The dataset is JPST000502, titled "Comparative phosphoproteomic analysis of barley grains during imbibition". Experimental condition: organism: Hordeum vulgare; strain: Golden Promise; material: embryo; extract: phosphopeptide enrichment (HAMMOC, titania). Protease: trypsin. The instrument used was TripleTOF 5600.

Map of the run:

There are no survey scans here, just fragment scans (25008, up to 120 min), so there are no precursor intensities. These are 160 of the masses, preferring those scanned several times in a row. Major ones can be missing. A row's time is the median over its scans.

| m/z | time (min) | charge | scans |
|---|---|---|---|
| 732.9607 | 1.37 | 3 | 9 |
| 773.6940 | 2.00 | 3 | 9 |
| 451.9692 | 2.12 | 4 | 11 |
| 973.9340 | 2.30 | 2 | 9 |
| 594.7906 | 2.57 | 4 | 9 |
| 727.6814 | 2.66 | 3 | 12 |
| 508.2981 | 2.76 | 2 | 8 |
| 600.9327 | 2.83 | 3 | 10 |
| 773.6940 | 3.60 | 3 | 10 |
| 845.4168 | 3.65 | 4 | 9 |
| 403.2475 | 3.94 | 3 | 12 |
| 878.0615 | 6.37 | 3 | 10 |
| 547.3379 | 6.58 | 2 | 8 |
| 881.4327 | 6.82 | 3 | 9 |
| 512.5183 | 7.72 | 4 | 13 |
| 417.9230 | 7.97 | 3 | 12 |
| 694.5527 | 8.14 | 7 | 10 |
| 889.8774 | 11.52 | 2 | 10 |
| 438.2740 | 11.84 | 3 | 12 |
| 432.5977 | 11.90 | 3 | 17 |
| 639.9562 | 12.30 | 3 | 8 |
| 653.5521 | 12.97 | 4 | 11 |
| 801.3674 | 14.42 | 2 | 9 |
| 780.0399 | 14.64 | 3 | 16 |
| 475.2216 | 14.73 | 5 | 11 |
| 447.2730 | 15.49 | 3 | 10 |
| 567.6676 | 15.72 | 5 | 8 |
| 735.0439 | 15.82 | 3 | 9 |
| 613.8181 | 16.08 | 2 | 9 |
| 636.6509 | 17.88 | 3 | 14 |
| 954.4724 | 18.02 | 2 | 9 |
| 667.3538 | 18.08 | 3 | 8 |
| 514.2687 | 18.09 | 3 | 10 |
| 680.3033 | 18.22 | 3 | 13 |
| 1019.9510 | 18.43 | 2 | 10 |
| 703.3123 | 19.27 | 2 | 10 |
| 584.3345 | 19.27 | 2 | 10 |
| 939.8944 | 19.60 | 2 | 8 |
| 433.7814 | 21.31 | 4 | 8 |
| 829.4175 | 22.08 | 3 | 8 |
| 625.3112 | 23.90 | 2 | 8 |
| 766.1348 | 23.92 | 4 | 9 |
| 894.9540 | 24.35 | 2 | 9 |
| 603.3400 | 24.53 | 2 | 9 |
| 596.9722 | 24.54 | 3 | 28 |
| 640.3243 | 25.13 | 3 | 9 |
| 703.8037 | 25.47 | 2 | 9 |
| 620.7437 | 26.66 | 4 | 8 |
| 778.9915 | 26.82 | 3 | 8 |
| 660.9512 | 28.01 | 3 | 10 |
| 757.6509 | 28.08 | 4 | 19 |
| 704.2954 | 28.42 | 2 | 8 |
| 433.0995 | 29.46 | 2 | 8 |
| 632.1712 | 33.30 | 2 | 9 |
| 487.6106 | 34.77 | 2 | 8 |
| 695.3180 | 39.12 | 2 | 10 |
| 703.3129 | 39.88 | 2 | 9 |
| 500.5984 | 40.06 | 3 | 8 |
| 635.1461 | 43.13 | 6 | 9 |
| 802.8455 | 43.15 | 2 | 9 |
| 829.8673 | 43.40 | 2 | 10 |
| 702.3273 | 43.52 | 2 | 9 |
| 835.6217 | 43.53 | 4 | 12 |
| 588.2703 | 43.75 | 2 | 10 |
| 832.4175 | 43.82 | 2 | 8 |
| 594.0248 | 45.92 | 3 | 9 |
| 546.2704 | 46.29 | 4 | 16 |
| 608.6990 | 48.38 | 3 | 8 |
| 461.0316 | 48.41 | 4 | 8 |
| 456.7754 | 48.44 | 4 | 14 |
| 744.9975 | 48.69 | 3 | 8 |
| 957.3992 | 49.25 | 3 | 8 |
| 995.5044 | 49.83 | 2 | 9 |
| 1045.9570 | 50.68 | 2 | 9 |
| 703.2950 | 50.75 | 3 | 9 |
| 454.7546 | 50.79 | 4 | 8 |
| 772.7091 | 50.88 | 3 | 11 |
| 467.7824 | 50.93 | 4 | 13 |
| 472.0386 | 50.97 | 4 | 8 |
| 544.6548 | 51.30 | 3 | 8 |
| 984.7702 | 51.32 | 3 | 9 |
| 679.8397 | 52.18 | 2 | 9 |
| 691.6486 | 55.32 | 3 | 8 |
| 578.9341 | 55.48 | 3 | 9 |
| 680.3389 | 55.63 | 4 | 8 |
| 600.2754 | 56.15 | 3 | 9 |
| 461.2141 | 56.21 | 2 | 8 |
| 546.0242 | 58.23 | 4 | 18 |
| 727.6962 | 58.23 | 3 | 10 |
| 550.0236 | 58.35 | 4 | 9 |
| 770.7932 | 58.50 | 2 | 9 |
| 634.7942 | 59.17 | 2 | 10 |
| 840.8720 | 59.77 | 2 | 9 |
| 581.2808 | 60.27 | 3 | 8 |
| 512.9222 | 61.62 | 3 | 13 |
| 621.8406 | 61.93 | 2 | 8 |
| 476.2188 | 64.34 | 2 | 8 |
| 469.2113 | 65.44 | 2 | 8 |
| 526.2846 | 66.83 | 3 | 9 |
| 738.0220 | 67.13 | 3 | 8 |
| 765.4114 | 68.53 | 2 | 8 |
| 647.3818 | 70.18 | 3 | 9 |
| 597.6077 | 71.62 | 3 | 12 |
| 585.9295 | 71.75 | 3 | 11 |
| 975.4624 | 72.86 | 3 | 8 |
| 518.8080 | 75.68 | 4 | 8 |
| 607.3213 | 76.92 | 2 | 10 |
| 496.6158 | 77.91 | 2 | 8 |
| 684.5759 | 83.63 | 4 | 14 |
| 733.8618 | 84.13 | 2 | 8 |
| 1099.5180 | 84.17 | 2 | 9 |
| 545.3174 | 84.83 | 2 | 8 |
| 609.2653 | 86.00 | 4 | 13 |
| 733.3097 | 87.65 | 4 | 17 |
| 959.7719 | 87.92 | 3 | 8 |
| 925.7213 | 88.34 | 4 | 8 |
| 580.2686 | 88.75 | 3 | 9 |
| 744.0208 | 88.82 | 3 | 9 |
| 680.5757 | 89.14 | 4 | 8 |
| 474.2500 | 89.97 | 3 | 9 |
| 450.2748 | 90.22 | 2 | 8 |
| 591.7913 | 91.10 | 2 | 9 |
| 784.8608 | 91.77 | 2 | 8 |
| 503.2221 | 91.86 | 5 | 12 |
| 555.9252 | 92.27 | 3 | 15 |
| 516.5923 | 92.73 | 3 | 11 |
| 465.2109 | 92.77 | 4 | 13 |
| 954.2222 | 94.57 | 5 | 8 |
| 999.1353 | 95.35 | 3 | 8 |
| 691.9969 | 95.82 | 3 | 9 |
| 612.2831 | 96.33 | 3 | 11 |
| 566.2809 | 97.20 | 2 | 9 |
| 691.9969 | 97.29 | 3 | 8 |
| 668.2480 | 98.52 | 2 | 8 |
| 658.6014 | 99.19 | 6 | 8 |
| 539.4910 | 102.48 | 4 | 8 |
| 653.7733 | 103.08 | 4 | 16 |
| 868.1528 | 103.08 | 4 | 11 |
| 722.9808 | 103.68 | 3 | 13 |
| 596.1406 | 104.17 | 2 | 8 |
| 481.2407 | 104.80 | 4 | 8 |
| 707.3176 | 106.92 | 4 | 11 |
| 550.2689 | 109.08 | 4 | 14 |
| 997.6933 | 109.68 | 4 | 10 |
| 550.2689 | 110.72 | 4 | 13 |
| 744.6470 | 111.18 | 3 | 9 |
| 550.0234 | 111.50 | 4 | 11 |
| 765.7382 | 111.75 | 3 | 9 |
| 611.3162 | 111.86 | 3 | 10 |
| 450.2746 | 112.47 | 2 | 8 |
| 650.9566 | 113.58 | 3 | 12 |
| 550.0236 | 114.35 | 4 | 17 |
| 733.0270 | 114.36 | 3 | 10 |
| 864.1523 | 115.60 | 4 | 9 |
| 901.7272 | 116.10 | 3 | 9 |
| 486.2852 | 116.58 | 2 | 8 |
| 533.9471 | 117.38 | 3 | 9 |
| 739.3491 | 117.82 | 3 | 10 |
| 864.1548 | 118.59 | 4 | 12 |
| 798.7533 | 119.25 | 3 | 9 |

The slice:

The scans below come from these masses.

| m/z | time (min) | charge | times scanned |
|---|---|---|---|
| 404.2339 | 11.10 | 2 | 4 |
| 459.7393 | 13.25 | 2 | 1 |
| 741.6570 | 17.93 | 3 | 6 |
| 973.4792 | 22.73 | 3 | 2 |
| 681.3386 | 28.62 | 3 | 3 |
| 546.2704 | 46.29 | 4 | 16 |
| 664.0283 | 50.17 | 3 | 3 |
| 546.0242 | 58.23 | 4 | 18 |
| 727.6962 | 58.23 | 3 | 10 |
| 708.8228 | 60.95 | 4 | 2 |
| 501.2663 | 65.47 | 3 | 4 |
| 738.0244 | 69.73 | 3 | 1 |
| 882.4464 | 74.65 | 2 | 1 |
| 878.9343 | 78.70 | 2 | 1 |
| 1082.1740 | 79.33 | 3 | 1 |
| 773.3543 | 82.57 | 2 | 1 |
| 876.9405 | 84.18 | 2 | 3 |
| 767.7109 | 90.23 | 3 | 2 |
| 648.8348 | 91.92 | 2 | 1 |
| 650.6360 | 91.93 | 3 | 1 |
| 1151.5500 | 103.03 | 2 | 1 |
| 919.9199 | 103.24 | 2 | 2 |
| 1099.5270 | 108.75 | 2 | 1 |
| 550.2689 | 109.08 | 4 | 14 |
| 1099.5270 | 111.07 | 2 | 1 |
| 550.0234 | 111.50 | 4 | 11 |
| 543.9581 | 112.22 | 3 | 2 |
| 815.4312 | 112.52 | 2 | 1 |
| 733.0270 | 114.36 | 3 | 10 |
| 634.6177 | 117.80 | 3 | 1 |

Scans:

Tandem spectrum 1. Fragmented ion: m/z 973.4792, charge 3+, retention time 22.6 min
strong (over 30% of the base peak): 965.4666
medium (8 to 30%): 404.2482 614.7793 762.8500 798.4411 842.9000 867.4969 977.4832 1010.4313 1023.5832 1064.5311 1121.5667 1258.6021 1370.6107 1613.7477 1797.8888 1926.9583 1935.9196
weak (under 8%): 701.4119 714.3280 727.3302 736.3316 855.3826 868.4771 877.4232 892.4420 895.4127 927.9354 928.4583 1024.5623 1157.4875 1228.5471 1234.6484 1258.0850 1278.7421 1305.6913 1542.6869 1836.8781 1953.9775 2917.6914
Ions assigned:
404.2482 → y4
701.4119 → y7
965.4666 → y9
1064.5311 → y10
1121.5667 → y11
1234.6484 → y12
1305.6913 → y13
895.4127 → b8
1010.4313 → b9
1228.5471 → b11
614.7793 → b11^2
1370.6107 → b13
736.3316 → b14^2
1542.6869 → b15
1613.7477 → b16
842.9000 → b17^2
1797.8888 → b18
927.9354 → b19^2
1953.9775 → b20
977.4832 → b20^2
1258.0850 → b25^2
867.4969 → y9-98
1023.5832 → y11-98
1278.7421 → y14-98
727.3302 → b14-18^2
762.8500 → b15-18^2
1836.8781 → b19-18
1935.9196 → b20-18
ID: HVAEEETVDFAAATAAALGVPS[Phospho]PTVSLGK - 0.90

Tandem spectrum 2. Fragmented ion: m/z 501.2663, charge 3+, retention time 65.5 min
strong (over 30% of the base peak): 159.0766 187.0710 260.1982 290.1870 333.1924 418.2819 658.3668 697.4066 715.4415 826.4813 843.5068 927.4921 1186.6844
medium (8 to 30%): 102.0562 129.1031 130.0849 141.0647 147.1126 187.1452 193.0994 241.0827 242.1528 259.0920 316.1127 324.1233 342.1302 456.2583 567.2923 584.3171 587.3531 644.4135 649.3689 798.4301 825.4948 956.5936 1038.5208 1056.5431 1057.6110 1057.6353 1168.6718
Ions assigned:
147.1126 → y1
260.1982 → y2
644.4135 → y5
715.4415 → y6
843.5068 → y7
956.5936 → y8
1057.6353 → y9
1186.6844 → y10
658.3668 → y11^2
187.0710 → b2
316.1127 → b3
129.1031 → y1-18
130.0849 → y1-17
825.4948 → y7-18
826.4813 → y7-17
1168.6718 → y10-18
649.3689 → y11-18^2
159.0766 → a2
241.0827 → internal EE-18
242.1528 → internal LQ
259.0920 → internal EE
456.2583 → internal ALRD
102.0562 → immonium E
ID: DAEETLQALRDIK - 0.99

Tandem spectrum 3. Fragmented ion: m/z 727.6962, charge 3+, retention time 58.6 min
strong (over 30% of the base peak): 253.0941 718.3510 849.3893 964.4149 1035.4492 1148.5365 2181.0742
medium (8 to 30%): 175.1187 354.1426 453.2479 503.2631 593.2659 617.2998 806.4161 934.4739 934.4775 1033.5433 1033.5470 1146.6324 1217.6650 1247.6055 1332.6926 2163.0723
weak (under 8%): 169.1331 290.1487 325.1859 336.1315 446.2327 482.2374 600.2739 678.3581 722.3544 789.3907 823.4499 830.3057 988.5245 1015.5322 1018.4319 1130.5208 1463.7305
Ions assigned:
175.1187 → y1
290.1487 → y2
446.2327 → y4
503.2631 → y5
617.2998 → y6
718.3510 → y7
849.3893 → y8
964.4149 → y9
1035.4492 → y10
1148.5365 → y11
1247.6055 → y12
253.0941 → b2
354.1426 → b3
482.2374 → b4
678.3581 → b6
806.4161 → b7
934.4739 → b8
1033.5433 → b9
1146.6324 → b10
1217.6650 → b11
1332.6926 → b12
1463.7305 → b13
600.2739 → y6-17
1018.4319 → y10-17
1130.5208 → y11-18
336.1315 → b3-18
789.3907 → b7-17
1015.5322 → b9-18
2181.0742 → precursor
325.1859 → internal PVQ
453.2479 → internal PVQQ
ID: DHTKPVQQVLADMTNGGVDR - 0.99

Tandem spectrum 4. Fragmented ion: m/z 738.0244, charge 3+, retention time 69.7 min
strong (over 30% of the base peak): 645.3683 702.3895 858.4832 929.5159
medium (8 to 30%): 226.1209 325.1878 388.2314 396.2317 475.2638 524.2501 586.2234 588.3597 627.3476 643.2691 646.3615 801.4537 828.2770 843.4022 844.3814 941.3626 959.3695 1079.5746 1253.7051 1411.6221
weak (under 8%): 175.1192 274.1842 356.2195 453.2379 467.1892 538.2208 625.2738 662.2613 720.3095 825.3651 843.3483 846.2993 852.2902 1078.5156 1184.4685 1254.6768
Ions assigned:
175.1192 → y1
274.1842 → y2
388.2314 → y3
475.2638 → y4
645.3683 → y6
702.3895 → y7
801.4537 → y8
858.4832 → y9
929.5159 → y10
1253.7051 → y14
627.3476 → y14^2
846.2993 → b9
959.3695 → b10
1184.4685 → b13
1411.6221 → b16
828.2770 → b9-18
941.3626 → b10-18
226.1209 → internal PGA
325.1878 → internal PGAV
ID: SSSTS[Phospho]SAASLPGAVAGVGGISNVR - 0.20; else SS[Phospho]STSSAASLPGAVAGVGGISNVR - 0.20; else SSS[Phospho]TSSAASLPGAVAGVGGISNVR - 0.15; else SSSTSS[Phospho]AASLPGAVAGVGGISNVR - 0.15; else other - 0.30

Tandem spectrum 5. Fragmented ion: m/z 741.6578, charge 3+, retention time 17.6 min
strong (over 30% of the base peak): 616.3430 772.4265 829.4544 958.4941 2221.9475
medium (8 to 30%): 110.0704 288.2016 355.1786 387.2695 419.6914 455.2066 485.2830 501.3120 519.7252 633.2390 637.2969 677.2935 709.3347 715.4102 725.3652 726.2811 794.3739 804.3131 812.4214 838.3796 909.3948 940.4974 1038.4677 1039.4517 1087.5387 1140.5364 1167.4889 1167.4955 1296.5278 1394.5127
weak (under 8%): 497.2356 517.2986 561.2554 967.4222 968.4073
Ions assigned:
288.2016 → y2
387.2695 → y3
501.3120 → y4
616.3430 → y5
715.4102 → y6
772.4265 → y7
829.4544 → y8
958.4941 → y9
1087.5387 → y10
725.3652 → b7
633.2390 → b11^2
1394.5127 → b12
726.2811 → b13^2
804.3131 → b15^2
812.4214 → y8-17
940.4974 → y9-18
794.3739 → b8-98
909.3948 → b9-98
455.2066 → b9-98^2
519.7252 → b10-98^2
1167.4889 → b11-98
1296.5278 → b12-98
ID: APLRDGDS[Phospho]DEEEGGVDNVLR - 0.99

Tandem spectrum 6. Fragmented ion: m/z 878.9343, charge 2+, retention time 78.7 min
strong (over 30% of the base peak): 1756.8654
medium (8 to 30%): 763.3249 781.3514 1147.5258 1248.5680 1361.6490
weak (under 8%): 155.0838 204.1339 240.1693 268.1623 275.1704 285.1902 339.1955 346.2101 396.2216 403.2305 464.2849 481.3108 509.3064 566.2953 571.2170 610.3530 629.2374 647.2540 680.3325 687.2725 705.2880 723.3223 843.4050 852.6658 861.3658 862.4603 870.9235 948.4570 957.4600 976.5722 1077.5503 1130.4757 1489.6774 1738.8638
Ions assigned:
204.1339 → y2
275.1704 → y3
346.2101 → y4
403.2305 → y5
566.2953 → y6
680.3325 → y7
843.4050 → y8
957.4600 → y9
1147.5258 → y10
1248.5680 → y11
1361.6490 → y12
1489.6774 → y13
155.0838 → b2
268.1623 → b3
396.2216 → b4
509.3064 → b5
610.3530 → b6
1077.5503 → b9
1130.4757 → y10-17
240.1693 → a3
481.3108 → a5
1756.8654 → precursor
ID: GPLQLTW[Trp->Kynurenin]NYNYGAAGK - 0.90

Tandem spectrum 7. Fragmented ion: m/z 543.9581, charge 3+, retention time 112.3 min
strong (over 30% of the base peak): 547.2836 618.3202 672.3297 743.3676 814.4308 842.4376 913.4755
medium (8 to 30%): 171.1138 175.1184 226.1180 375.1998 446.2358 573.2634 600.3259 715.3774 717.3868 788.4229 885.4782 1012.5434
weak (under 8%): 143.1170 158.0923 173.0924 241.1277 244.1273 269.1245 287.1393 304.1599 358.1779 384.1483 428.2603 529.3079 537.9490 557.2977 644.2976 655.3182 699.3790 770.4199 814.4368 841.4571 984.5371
Ions assigned:
175.1184 → y1
304.1599 → y2
375.1998 → y3
446.2358 → y4
547.2836 → y5
618.3202 → y6
717.3868 → y7
788.4229 → y8
171.1138 → b2
428.2603 → b4
557.2977 → b5
672.3297 → b6
743.3676 → b7
842.4376 → b8
913.4755 → b9
1012.5434 → b10
158.0923 → y1-17
287.1393 → y2-17
358.1779 → y3-17
699.3790 → y7-18
770.4199 → y8-18
143.1170 → a2
529.3079 → a5
715.3774 → a7
814.4368 → a8
885.4782 → a9
537.9490 → precursor-18^3
173.0924 → internal AT
226.1180 → internal ATA-18
244.1273 → internal ATA
ID: VATREDAVAVATAAER - 0.99

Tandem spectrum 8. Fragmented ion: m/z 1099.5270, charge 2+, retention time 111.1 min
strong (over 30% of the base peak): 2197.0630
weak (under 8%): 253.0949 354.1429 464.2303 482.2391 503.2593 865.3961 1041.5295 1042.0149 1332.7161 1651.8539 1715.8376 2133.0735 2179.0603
Ions assigned:
503.2593 → y5
865.3961 → y8
1715.8376 → y16
1041.5295 → y19^2
253.0949 → b2
354.1429 → b3
482.2391 → b4
1651.8539 → y16-64
464.2303 → b4-18
ID: DHTKPVQQVLADM[Oxidation]TNGGVDR at M+1 - 0.55; else DHTKPVQQVLADM[Oxidation]TN[Deamidated]GGVDR - 0.25; else other - 0.20

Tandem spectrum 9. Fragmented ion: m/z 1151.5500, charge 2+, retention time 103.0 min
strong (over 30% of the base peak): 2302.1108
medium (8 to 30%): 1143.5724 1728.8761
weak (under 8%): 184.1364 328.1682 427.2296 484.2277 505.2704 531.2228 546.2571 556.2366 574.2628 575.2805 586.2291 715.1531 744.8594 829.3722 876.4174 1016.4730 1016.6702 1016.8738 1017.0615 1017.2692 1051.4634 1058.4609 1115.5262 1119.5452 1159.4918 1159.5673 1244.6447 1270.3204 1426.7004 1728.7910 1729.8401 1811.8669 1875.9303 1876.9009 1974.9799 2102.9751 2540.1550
Ions assigned:
505.2704 → y5
876.4174 → y9
1143.5724 → y12
1244.6447 → y13
1728.8761 → y19
1974.9799 → y21
2102.9751 → y22
427.2296 → b4
574.2628 → b5
829.3722 → b8
1426.7004 → b15
2302.1108 → precursor
ID: AQQVM[Oxidation]PSAGTATPGIGAQDGATTR - 0.90

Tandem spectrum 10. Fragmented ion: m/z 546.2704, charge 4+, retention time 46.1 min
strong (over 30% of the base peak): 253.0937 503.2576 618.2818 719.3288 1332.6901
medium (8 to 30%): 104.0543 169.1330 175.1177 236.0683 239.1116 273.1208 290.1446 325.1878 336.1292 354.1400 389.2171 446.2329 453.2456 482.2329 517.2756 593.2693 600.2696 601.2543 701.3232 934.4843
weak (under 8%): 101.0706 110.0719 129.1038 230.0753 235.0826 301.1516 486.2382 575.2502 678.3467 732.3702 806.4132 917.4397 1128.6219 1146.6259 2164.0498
Relative to scan 3, this peptide measures about 0.99 Da heavier. The peaks in common include scan 3's b7, b8, b10, b12, y1, y2, y4 and y5. Moved by the same mass: scan 3's y6 to 618.2818, y7 to 719.3288.
Ions assigned:
175.1177 → y1
290.1446 → y2
389.2171 → y3
446.2329 → y4
503.2576 → y5
618.2818 → y6
719.3288 → y7
253.0937 → b2
354.1400 → b3
482.2329 → b4
678.3467 → b6
806.4132 → b7
934.4843 → b8
517.2756 → b9^2
1146.6259 → b10
1332.6901 → b12
732.3702 → b13^2
273.1208 → y2-17
486.2382 → y5-17
600.2696 → y6-18
601.2543 → y6-17
701.3232 → y7-18
235.0826 → b2-18
336.1292 → b3-18
917.4397 → b8-17
1128.6219 → b10-18
230.0753 → internal N[Deamidated]GG
239.1116 → internal HT
325.1878 → internal PVQ
453.2456 → internal PVQQ
101.0706 → immonium Q
104.0543 → immonium M
110.0719 → immonium H
ID: DHTKPVQQVLADMTN[Deamidated]GGVDR - 0.90

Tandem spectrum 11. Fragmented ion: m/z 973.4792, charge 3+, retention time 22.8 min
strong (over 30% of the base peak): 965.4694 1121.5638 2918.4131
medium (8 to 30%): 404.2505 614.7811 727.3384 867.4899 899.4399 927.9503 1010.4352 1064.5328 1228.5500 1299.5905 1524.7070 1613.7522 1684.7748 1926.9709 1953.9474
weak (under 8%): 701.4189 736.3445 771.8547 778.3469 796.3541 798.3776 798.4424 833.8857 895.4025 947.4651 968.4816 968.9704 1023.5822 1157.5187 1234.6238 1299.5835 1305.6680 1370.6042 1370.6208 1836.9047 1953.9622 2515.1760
The same precursor as scan 1 and at about the same time. Recurring here: that scan's b20, y4, y7, y9, y10, y11, y12 and y13.
Ions assigned:
404.2505 → y4
701.4189 → y7
965.4694 → y9
1064.5328 → y10
1121.5638 → y11
1234.6238 → y12
1305.6680 → y13
796.3541 → b7
895.4025 → b8
1010.4352 → b9
1157.5187 → b10
1228.5500 → b11
614.7811 → b11^2
1299.5835 → b12
1370.6208 → b13
736.3445 → b14^2
771.8547 → b15^2
1613.7522 → b16
1684.7748 → b17
899.4399 → b18^2
927.9503 → b19^2
1953.9622 → b20
2515.1760 → b25
867.4899 → y9-98
947.4651 → y9-18
1023.5822 → y11-98
778.3469 → b7-18
727.3384 → b14-18^2
1524.7070 → b15-18
798.3776 → b16-18^2
833.8857 → b17-18^2
1836.9047 → b19-18
968.4816 → b20-18^2
2918.4131 → precursor
ID: HVAEEETVDFAAATAAALGVPS[Phospho]PTVSLGK - 0.99

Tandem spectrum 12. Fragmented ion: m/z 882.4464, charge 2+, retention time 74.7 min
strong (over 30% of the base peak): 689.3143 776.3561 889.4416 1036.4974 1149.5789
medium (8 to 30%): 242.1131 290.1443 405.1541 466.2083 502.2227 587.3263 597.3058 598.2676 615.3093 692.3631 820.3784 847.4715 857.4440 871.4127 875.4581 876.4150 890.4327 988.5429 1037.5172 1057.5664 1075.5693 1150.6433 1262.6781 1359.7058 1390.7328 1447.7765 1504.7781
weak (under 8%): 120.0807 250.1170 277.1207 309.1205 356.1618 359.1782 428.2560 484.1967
Ions assigned:
290.1443 → y2
689.3143 → y6
776.3561 → y7
889.4416 → y8
1036.4974 → y9
1149.5789 → y10
1262.6781 → y11
1390.7328 → y12
1447.7765 → y13
1504.7781 → y14
502.2227 → b6
615.3093 → b7
875.4581 → b9
988.5429 → b10
1075.5693 → b11
1359.7058 → b14
871.4127 → y8-18
242.1131 → b3-18
356.1618 → b5-18
597.3058 → b7-18
857.4440 → b9-18
1057.5664 → b11-18
120.0807 → immonium F
ID: STAGGQILFLSGQVDDR - 0.99

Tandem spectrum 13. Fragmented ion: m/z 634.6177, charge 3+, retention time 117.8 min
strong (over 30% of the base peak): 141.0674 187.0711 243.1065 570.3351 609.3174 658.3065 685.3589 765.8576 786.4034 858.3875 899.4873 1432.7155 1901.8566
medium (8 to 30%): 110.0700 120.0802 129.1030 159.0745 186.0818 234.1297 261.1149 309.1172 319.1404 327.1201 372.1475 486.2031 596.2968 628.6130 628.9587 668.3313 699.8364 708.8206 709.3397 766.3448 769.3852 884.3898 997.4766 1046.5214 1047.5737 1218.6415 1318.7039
Ions assigned:
884.3898 → y7
997.4766 → y8
658.3065 → y11^2
708.8206 → y12^2
765.8576 → y13^2
858.3875 → y15^2
187.0711 → b2
372.1475 → b4
486.2031 → b5
129.1030 → y1-18
570.3351 → y5-98
685.3589 → y6-98
786.4034 → y7-98
899.4873 → y8-98
609.3174 → y11-98^2
699.8364 → y12-18^2
1432.7155 → y13-98
159.0745 → a2
628.6130 → precursor-18^3
319.1404 → internal GNF
120.0802 → immonium F
ID: ADGQNTGNFLTDRPS[Phospho]TK - 0.50; else ADGQNTGNFLTDRPST[Phospho]K - 0.50

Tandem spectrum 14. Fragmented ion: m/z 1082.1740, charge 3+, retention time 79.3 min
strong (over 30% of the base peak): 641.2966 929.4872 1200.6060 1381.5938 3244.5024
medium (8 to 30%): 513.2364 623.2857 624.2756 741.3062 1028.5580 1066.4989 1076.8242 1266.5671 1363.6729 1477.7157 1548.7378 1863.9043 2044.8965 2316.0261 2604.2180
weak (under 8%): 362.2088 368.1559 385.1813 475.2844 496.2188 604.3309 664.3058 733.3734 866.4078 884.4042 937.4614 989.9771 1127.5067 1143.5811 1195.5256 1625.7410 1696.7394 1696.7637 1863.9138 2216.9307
Ions assigned:
362.2088 → y3
475.2844 → y4
604.3309 → y5
733.3734 → y6
929.4872 → y8
1028.5580 → y9
1143.5811 → y10
1200.6060 → y11
1363.6729 → y12
1477.7157 → y13
1548.7378 → y14
1863.9138 → y17
989.9771 → y18^2
2604.2180 → y24
385.1813 → b3
513.2364 → b4
641.2966 → b5
866.4078 → b7
937.4614 → b8
1066.4989 → b9
1195.5256 → b10
1266.5671 → b11
1381.5938 → b12
1625.7410 → b14
1696.7637 → b15
2044.8965 → b18
2216.9307 → b20
2316.0261 → b21
368.1559 → b3-17
496.2188 → b4-17
623.2857 → b5-18
624.2756 → b5-17
3244.5024 → precursor
664.3058 → internal PFAANY
ID: QQQQQPQAEEADPFAANYGDVPVEEIQSK - 0.99

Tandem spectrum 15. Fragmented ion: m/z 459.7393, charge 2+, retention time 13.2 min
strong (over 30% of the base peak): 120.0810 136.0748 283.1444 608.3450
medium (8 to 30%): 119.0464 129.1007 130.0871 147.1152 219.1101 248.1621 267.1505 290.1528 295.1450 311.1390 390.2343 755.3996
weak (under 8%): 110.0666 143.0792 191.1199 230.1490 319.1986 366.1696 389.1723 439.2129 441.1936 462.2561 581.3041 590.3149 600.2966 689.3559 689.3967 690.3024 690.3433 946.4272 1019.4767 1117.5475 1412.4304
Ions assigned:
147.1152 → y1
248.1621 → y2
319.1986 → y3
390.2343 → y4
608.3450 → y6
755.3996 → y7
311.1390 → b2
130.0871 → y1-17
230.1490 → y2-18
283.1444 → a2
267.1505 → internal FF-28
290.1528 → internal FAA
295.1450 → internal FF
120.0810 → immonium F
136.0748 → immonium Y
ID: YFFAAATK - 0.99

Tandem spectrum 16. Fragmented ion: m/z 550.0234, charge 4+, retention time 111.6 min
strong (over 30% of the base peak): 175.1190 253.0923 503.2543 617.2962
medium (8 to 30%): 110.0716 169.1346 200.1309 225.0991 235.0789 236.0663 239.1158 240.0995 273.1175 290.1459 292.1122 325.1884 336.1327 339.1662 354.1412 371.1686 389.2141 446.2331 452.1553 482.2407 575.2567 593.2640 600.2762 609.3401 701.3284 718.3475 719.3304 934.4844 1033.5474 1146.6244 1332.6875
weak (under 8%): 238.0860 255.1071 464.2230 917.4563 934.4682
Against scan 3, the neutral mass is about 16.00 Da heavier. Recurring here: scan 3's b10, b12, y1, y2, y4, y5, y6 and y7.
Ions assigned:
175.1190 → y1
290.1459 → y2
389.2141 → y3
446.2331 → y4
503.2543 → y5
617.2962 → y6
718.3475 → y7
253.0923 → b2
354.1412 → b3
482.2407 → b4
934.4682 → b8
1033.5474 → b9
1146.6244 → b10
609.3401 → b11^2
1332.6875 → b12
273.1175 → y2-17
600.2762 → y6-17
701.3284 → y7-17
235.0789 → b2-18
336.1327 → b3-18
464.2230 → b4-18
917.4563 → b8-17
225.0991 → a2
239.1158 → internal HT
325.1884 → internal PVQ
110.0716 → immonium H
ID: DHTKPVQQVLADM[Oxidation]TNGGVDR - 0.99

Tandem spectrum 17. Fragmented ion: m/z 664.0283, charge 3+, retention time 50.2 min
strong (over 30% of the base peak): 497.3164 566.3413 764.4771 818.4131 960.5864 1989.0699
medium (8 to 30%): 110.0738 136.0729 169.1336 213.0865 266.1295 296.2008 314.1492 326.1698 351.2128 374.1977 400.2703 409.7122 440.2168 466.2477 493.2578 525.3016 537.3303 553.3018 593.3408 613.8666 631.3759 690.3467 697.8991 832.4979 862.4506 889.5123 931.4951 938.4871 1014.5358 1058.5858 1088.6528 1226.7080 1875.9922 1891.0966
Ions assigned:
818.4131 → y8
409.7122 → y8^2
466.2477 → y9^2
931.4951 → b9
136.0729 → immonium Y
ID: VVALYENAAKLVGMEGPTK - 0.35; else other - 0.65

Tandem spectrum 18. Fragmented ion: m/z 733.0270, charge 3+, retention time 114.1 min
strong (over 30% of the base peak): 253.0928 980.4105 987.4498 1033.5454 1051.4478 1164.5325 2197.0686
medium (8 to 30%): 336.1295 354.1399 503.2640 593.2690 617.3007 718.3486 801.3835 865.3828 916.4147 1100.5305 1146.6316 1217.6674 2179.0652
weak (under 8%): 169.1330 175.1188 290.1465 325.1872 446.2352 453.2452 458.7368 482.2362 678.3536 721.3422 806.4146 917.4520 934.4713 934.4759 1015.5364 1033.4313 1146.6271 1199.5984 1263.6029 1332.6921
Same neutral mass as scan 16, in a different charge state, but 3 min later. Shared peaks include scan 16's b9, b10, b12, y1, y2, y4, y6 and y7.
Ions assigned:
175.1188 → y1
290.1465 → y2
446.2352 → y4
617.3007 → y6
718.3486 → y7
865.3828 → y8
980.4105 → y9
1051.4478 → y10
1164.5325 → y11
1263.6029 → y12
253.0928 → b2
354.1399 → b3
482.2362 → b4
678.3536 → b6
806.4146 → b7
934.4759 → b8
1033.5454 → b9
1146.6271 → b10
1217.6674 → b11
1332.6921 → b12
916.4147 → y9-64
987.4498 → y10-64
1033.4313 → y10-18
1100.5305 → y11-64
1199.5984 → y12-64
801.3835 → y15-17^2
336.1295 → b3-18
917.4520 → b8-17
458.7368 → b8-18^2
1015.5364 → b9-18
2197.0686 → precursor
325.1872 → internal PVQ
453.2452 → internal PVQQ
ID: DHTKPVQQVLADM[Oxidation]TNGGVDR - 0.99

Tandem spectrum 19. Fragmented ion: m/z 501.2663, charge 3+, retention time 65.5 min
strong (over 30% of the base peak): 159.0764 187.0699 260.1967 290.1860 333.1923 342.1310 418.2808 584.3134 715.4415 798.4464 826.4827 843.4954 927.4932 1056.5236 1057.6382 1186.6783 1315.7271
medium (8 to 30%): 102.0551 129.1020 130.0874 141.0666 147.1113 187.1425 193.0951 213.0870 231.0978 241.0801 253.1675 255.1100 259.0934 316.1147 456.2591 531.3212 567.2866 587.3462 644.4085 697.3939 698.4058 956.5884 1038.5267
Same precursor as scan 2 and at about the same time. The peaks in common include that scan's y1, y2, y5, y6, y7, y8, y9 and y10.
Ions assigned:
147.1113 → y1
260.1967 → y2
531.3212 → y4
644.4085 → y5
715.4415 → y6
843.4954 → y7
956.5884 → y8
1057.6382 → y9
1186.6783 → y10
1315.7271 → y11
187.0699 → b2
316.1147 → b3
129.1020 → y1-18
130.0874 → y1-17
698.4058 → y6-17
826.4827 → y7-17
159.0764 → a2
213.0870 → internal ET-18
231.0978 → internal ET
241.0801 → internal EE-18
259.0934 → internal EE
456.2591 → internal ALRD
102.0551 → immonium E
ID: DAEETLQALRDIK - 0.99

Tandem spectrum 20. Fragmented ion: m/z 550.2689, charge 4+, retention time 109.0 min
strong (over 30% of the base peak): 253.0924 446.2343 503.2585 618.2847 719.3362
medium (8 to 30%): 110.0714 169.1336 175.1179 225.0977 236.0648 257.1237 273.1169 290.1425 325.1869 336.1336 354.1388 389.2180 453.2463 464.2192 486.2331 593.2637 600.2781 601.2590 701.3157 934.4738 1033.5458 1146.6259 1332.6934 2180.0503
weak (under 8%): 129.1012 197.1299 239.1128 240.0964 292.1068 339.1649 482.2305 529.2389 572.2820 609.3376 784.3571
Compared with scan 16, this peptide measures about 0.98 Da heavier. The peaks in common include that scan's b10, b11^2, b12, y1, y2, y3, y4 and y5. Moved by the same mass: that scan's y6 to 618.2847, y7 to 719.3362.
Ions assigned:
175.1179 → y1
290.1425 → y2
389.2180 → y3
446.2343 → y4
503.2585 → y5
618.2847 → y6
719.3362 → y7
253.0924 → b2
354.1388 → b3
482.2305 → b4
934.4738 → b8
1033.5458 → b9
1146.6259 → b10
609.3376 → b11^2
1332.6934 → b12
273.1169 → y2-17
486.2331 → y5-17
600.2781 → y6-18
601.2590 → y6-17
701.3157 → y7-18
336.1336 → b3-18
464.2192 → b4-18
225.0977 → a2
169.1336 → internal PV-28
197.1299 → internal PV
239.1128 → internal HT
257.1237 → internal QQ
325.1869 → internal PVQ
453.2463 → internal PVQQ
110.0714 → immonium H
ID: DHTKPVQQVLADM[Oxidation]TN[Deamidated]GGVDR - 0.99

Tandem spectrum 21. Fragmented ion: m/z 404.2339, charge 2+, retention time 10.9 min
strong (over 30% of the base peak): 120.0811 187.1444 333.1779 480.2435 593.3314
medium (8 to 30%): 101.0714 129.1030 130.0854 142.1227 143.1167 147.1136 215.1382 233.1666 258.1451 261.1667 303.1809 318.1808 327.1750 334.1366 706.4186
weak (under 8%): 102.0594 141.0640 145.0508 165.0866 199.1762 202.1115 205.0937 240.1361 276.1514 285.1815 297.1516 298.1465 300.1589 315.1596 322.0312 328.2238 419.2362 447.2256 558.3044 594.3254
Ions assigned:
147.1136 → y1
276.1514 → y2
333.1779 → y3
480.2435 → y4
593.3314 → y5
706.4186 → y6
215.1382 → b2
328.2238 → b3
129.1030 → y1-18
130.0854 → y1-17
258.1451 → y2-18
187.1444 → a2
318.1808 → internal LFG
447.2256 → internal LFGE
120.0811 → immonium F
ID: TLLFGEK - 0.99

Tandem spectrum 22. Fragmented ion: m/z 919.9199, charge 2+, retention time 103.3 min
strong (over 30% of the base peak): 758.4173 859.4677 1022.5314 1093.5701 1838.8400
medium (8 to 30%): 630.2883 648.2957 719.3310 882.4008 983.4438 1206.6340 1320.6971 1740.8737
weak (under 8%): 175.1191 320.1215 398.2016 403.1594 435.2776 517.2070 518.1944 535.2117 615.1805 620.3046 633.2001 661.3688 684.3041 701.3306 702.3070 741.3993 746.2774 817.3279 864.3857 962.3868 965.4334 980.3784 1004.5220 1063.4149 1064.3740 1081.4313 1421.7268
Ions assigned:
175.1191 → y1
435.2776 → y3
661.3688 → y5
758.4173 → y6
859.4677 → y7
1022.5314 → y8
1093.5701 → y9
1320.6971 → y11
633.2001 → b5
746.2774 → b6
980.3784 → b8
1081.4313 → b9
741.3993 → y6-17
1004.5220 → y8-18
320.1215 → b3-98
535.2117 → b5-98
615.1805 → b5-18
648.2957 → b6-98
719.3310 → b7-98
882.4008 → b8-98
983.4438 → b9-98
1063.4149 → b9-18
1838.8400 → precursor
ID: S[Phospho]YSTNLAYTPPEFLR - 0.65; else SYS[Phospho]TNLAYTPPEFLR - 0.30

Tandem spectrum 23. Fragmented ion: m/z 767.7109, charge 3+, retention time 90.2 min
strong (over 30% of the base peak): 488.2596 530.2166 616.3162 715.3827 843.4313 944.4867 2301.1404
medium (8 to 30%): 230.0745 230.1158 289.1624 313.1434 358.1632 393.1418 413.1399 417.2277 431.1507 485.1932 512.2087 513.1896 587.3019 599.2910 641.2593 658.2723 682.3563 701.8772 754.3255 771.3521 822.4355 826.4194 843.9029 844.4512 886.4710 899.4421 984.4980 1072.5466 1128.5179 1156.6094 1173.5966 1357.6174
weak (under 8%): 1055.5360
Ions assigned:
289.1624 → y2
417.2277 → y3
488.2596 → y4
616.3162 → y5
715.3827 → y6
843.4313 → y7
944.4867 → y8
1072.5466 → y9
1173.5966 → y10
587.3019 → y10^2
822.4355 → y14^2
886.4710 → y15^2
230.0745 → b2
431.1507 → b4
530.2166 → b5
658.2723 → b6
771.3521 → b7
1128.5179 → b10
1357.6174 → b12
599.2910 → y5-17
826.4194 → y7-17
1055.5360 → y9-17
984.4980 → y17-17^2
413.1399 → b4-18
512.2087 → b5-18
513.1896 → b5-17
641.2593 → b6-17
754.3255 → b7-17
ID: NDSNVQLQTQTQTQVQAQNR - 0.99

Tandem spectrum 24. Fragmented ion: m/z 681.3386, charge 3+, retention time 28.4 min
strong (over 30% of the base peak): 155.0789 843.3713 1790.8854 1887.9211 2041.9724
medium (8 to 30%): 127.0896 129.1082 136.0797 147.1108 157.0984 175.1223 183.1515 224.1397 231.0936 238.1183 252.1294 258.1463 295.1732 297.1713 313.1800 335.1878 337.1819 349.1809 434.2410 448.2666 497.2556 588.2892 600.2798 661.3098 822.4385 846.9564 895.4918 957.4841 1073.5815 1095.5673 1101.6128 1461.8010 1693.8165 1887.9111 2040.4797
Ions assigned:
147.1108 → y1
600.2798 → y10^2
1693.8165 → y16
1790.8854 → y17
1887.9211 → y18
155.0789 → b2
252.1294 → b3
349.1809 → b4
313.1800 → y3-98
157.0984 → y3-98^2
846.9564 → y17-98^2
224.1397 → a3
2041.9724 → precursor
337.1819 → internal PPAA
661.3098 → internal PLFSTD
ID: GPPPPAAPSAPLFSTDKS[Phospho]PK - 0.85; else other - 0.15

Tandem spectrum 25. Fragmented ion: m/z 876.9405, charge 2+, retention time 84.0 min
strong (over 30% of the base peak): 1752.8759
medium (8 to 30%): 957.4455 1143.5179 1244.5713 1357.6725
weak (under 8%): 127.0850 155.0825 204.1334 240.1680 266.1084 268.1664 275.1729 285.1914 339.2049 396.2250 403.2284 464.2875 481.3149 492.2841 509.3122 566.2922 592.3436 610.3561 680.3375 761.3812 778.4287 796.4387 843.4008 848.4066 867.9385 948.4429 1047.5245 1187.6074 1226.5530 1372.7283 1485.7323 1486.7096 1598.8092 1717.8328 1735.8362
Compared with scan 6, this peptide measures about 3.99 Da lighter. Shared peaks include scan 6's b6, y2, y3, y5, y6, y7, y8 and y9. Moved by the same mass: scan 6's y10 to 1143.5179, y11 to 1244.5713, y12 to 1357.6725.
Ions assigned:
204.1334 → y2
275.1729 → y3
403.2284 → y5
566.2922 → y6
680.3375 → y7
843.4008 → y8
957.4455 → y9
1143.5179 → y10
1244.5713 → y11
1357.6725 → y12
1485.7323 → y13
1598.8092 → y14
155.0825 → b2
268.1664 → b3
396.2250 → b4
509.3122 → b5
610.3561 → b6
796.4387 → b7
1187.6074 → b10
1226.5530 → y11-18
492.2841 → b5-17
592.3436 → b6-18
778.4287 → b7-18
127.0850 → a2
240.1680 → a3
481.3149 → a5
867.9385 → precursor-18^2
1752.8759 → precursor
339.2049 → internal PLQ
ID: GPLQLTWNYNYGAAGK - 0.99

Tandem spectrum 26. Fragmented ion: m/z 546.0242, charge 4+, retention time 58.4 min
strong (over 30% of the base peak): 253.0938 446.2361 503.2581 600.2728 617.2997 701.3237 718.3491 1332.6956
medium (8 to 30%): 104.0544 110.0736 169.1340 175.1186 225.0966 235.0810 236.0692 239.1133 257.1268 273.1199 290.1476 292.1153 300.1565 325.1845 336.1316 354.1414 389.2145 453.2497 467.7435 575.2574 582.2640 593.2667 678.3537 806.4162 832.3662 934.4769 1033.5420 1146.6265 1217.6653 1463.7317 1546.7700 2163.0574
The same neutral mass as scan 3, in a different charge state and at about the same time. Shared peaks include scan 3's b12, b13, y1, y2, y4, y5, y6 and y7.
Ions assigned:
175.1186 → y1
290.1476 → y2
389.2145 → y3
446.2361 → y4
503.2581 → y5
617.2997 → y6
718.3491 → y7
253.0938 → b2
354.1414 → b3
678.3537 → b6
806.4162 → b7
934.4769 → b8
467.7435 → b8^2
1033.5420 → b9
1146.6265 → b10
1217.6653 → b11
1332.6956 → b12
1463.7317 → b13
273.1199 → y2-17
600.2728 → y6-17
701.3237 → y7-17
832.3662 → y8-17
235.0810 → b2-18
336.1316 → b3-18
1546.7700 → b14-18
225.0966 → a2
239.1133 → internal HT
257.1268 → internal QQ
300.1565 → internal LAD
325.1845 → internal PVQ
453.2497 → internal PVQQ
104.0544 → immonium M
110.0736 → immonium H
ID: DHTKPVQQVLADMTNGGVDR - 0.99

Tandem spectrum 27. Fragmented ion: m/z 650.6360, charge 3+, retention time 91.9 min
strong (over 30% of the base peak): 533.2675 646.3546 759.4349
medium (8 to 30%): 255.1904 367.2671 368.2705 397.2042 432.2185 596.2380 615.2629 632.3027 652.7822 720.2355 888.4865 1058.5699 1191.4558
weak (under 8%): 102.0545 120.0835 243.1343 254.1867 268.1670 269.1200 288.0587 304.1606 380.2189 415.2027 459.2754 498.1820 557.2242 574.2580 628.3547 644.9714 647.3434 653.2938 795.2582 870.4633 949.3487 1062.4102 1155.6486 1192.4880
Ions assigned:
304.1606 → y2
432.2185 → y3
533.2675 → y4
646.3546 → y5
759.4349 → y6
380.2189 → y6^2
888.4865 → y7
1058.5699 → y9
1155.6486 → y10
795.2582 → b5
949.3487 → b7
1062.4102 → b8
1191.4558 → b9
870.4633 → y7-18
644.9714 → precursor-17^3
243.1343 → internal LE
268.1670 → internal PGL
397.2042 → internal PGLE
102.0545 → immonium E
ID: DAC[Glutathione]LSPGLELLTQER - 0.85; else other - 0.15

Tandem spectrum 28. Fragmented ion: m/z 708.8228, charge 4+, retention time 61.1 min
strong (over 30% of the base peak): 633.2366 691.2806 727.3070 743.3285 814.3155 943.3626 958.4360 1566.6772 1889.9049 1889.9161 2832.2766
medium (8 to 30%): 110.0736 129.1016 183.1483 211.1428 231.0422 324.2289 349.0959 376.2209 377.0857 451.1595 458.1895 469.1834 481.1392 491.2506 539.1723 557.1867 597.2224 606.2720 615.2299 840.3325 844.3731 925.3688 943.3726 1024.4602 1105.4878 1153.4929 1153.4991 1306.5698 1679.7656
Ions assigned:
376.2209 → y3
491.2506 → y4
606.2720 → y5
743.3285 → y6
844.3731 → y7
958.4360 → y8
1105.4878 → y9
1306.5698 → y11
727.3070 → y12^2
1566.6772 → y13
1679.7656 → y14
1889.9049 → y16
943.3626 → b6
1153.4991 → b8
129.1016 → y1-18
925.3688 → b6-18
183.1483 → internal PL-28
211.1428 → internal PL
324.2289 → internal PLL
110.0736 → immonium H
ID: KYGC[Glutathione]SVPLLLM[Oxidation]NSFNTHDDTQK - 0.80; else other - 0.20

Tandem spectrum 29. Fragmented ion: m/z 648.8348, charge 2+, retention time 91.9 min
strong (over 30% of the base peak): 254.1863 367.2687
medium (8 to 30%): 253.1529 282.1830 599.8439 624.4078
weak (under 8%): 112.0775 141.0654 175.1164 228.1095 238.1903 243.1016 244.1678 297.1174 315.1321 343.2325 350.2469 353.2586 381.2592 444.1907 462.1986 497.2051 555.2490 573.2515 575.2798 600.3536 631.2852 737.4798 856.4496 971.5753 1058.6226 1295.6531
Ions assigned:
244.1678 → y2
343.2325 → y3
624.4078 → y6
737.4798 → y7
971.5753 → y9
1058.6226 → y10
141.0654 → b2-98
315.1321 → b4-98
462.1986 → b5-98
575.2798 → b6-98
856.4496 → b9-98
599.8439 → precursor-98^2
ID: S[Phospho]ASSFIPLAVPK - 0.98

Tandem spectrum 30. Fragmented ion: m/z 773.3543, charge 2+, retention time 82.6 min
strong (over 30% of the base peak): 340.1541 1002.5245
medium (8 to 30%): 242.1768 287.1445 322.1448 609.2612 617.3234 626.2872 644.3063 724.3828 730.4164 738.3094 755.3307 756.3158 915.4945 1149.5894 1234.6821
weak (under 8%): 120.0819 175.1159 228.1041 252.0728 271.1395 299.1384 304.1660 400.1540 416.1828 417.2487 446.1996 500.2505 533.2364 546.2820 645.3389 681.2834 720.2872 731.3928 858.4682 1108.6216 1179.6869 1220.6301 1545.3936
Ions assigned:
175.1159 → y1
304.1660 → y2
417.2487 → y3
546.2820 → y4
617.3234 → y5
730.4164 → y6
858.4682 → y7
915.4945 → y8
1002.5245 → y9
1149.5894 → y10
1220.6301 → y11
645.3389 → y12-98^2
299.1384 → b4-98
446.1996 → b5-98
533.2364 → b6-98
120.0819 → immonium F
ID: SAS[Phospho]AFSGQLAELER - 0.60; else S[Phospho]ASAFSGQLAELER - 0.40

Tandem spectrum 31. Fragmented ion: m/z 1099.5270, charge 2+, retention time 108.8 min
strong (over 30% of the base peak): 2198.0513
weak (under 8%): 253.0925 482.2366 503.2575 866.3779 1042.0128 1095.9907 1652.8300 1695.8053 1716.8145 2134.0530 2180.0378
Same neutral mass as scan 20, at another charge and at about the same time. Recurring here: that scan's b2, b4 and y5.
Ions assigned:
503.2575 → y5
866.3779 → y8
1716.8145 → y16
1042.0128 → y19^2
253.0925 → b2
482.2366 → b4
1695.8053 → b15
1652.8300 → y16-64
2198.0513 → precursor
ID: DHTKPVQQVLADM[Oxidation]TN[Deamidated]GGVDR - 0.90

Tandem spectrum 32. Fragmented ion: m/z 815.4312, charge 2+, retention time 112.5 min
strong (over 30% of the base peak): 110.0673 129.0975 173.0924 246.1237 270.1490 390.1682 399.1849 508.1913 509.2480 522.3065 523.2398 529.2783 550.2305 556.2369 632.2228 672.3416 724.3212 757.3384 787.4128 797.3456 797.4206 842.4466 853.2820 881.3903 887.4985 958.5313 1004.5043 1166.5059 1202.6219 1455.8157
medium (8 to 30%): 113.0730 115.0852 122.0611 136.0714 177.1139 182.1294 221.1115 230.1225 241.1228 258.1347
Ions assigned:
887.4985 → y9
958.5313 → y10
1202.6219 → y12
672.3416 → b6
842.4466 → b8
529.2783 → y5-18
ID: VATREDAVAVATAAER - 0.90

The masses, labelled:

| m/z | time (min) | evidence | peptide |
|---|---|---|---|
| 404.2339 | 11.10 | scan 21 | TLLFGEK |
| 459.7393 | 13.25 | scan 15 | YFFAAATK |
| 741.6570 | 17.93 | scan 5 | APLRDGDS[Phospho]DEEEGGVDNVLR |
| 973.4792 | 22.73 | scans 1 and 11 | HVAEEETVDFAAATAAALGVPS[Phospho]PTVSLGK |
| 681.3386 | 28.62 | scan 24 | GPPPPAAPSAPLFSTDKS[Phospho]PK |
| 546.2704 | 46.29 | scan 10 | DHTKPVQQVLADMTN[Deamidated]GGVDR |
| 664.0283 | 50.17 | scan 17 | VVALYENAAKLVGMEGPTK (only a guess) |
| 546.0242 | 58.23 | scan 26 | DHTKPVQQVLADMTNGGVDR |
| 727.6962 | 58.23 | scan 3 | DHTKPVQQVLADMTNGGVDR |
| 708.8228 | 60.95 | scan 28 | KYGC[Glutathione]SVPLLLM[Oxidation]NSFNTHDDTQK (uncertain) |
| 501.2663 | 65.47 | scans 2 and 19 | DAEETLQALRDIK |
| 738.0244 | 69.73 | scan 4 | SSSTS[Phospho]SAASLPGAVAGVGGISNVR (only a guess) |
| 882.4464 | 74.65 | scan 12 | STAGGQILFLSGQVDDR |
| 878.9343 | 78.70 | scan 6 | GPLQLTW[Trp->Kynurenin]NYNYGAAGK |
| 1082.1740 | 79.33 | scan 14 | QQQQQPQAEEADPFAANYGDVPVEEIQSK |
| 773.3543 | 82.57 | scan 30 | SAS[Phospho]AFSGQLAELER (site uncertain) |
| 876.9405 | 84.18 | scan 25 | GPLQLTWNYNYGAAGK |
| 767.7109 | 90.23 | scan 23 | NDSNVQLQTQTQTQVQAQNR |
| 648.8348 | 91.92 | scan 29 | S[Phospho]ASSFIPLAVPK |
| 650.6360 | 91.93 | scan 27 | DAC[Glutathione]LSPGLELLTQER |
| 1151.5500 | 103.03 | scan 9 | AQQVM[Oxidation]PSAGTATPGIGAQDGATTR |
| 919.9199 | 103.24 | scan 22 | S[Phospho]YSTNLAYTPPEFLR (site uncertain) |
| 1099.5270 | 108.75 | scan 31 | DHTKPVQQVLADM[Oxidation]TN[Deamidated]GGVDR |
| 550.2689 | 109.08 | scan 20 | DHTKPVQQVLADM[Oxidation]TN[Deamidated]GGVDR |
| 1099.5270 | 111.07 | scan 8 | DHTKPVQQVLADM[Oxidation]TNGGVDR at M+1 (uncertain) |
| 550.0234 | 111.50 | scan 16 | DHTKPVQQVLADM[Oxidation]TNGGVDR |
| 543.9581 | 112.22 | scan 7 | VATREDAVAVATAAER |
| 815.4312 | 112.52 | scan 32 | VATREDAVAVATAAER |
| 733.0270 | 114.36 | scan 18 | DHTKPVQQVLADM[Oxidation]TNGGVDR |
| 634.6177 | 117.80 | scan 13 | ADGQNTGNFLTDRPS[Phospho]TK (site uncertain) |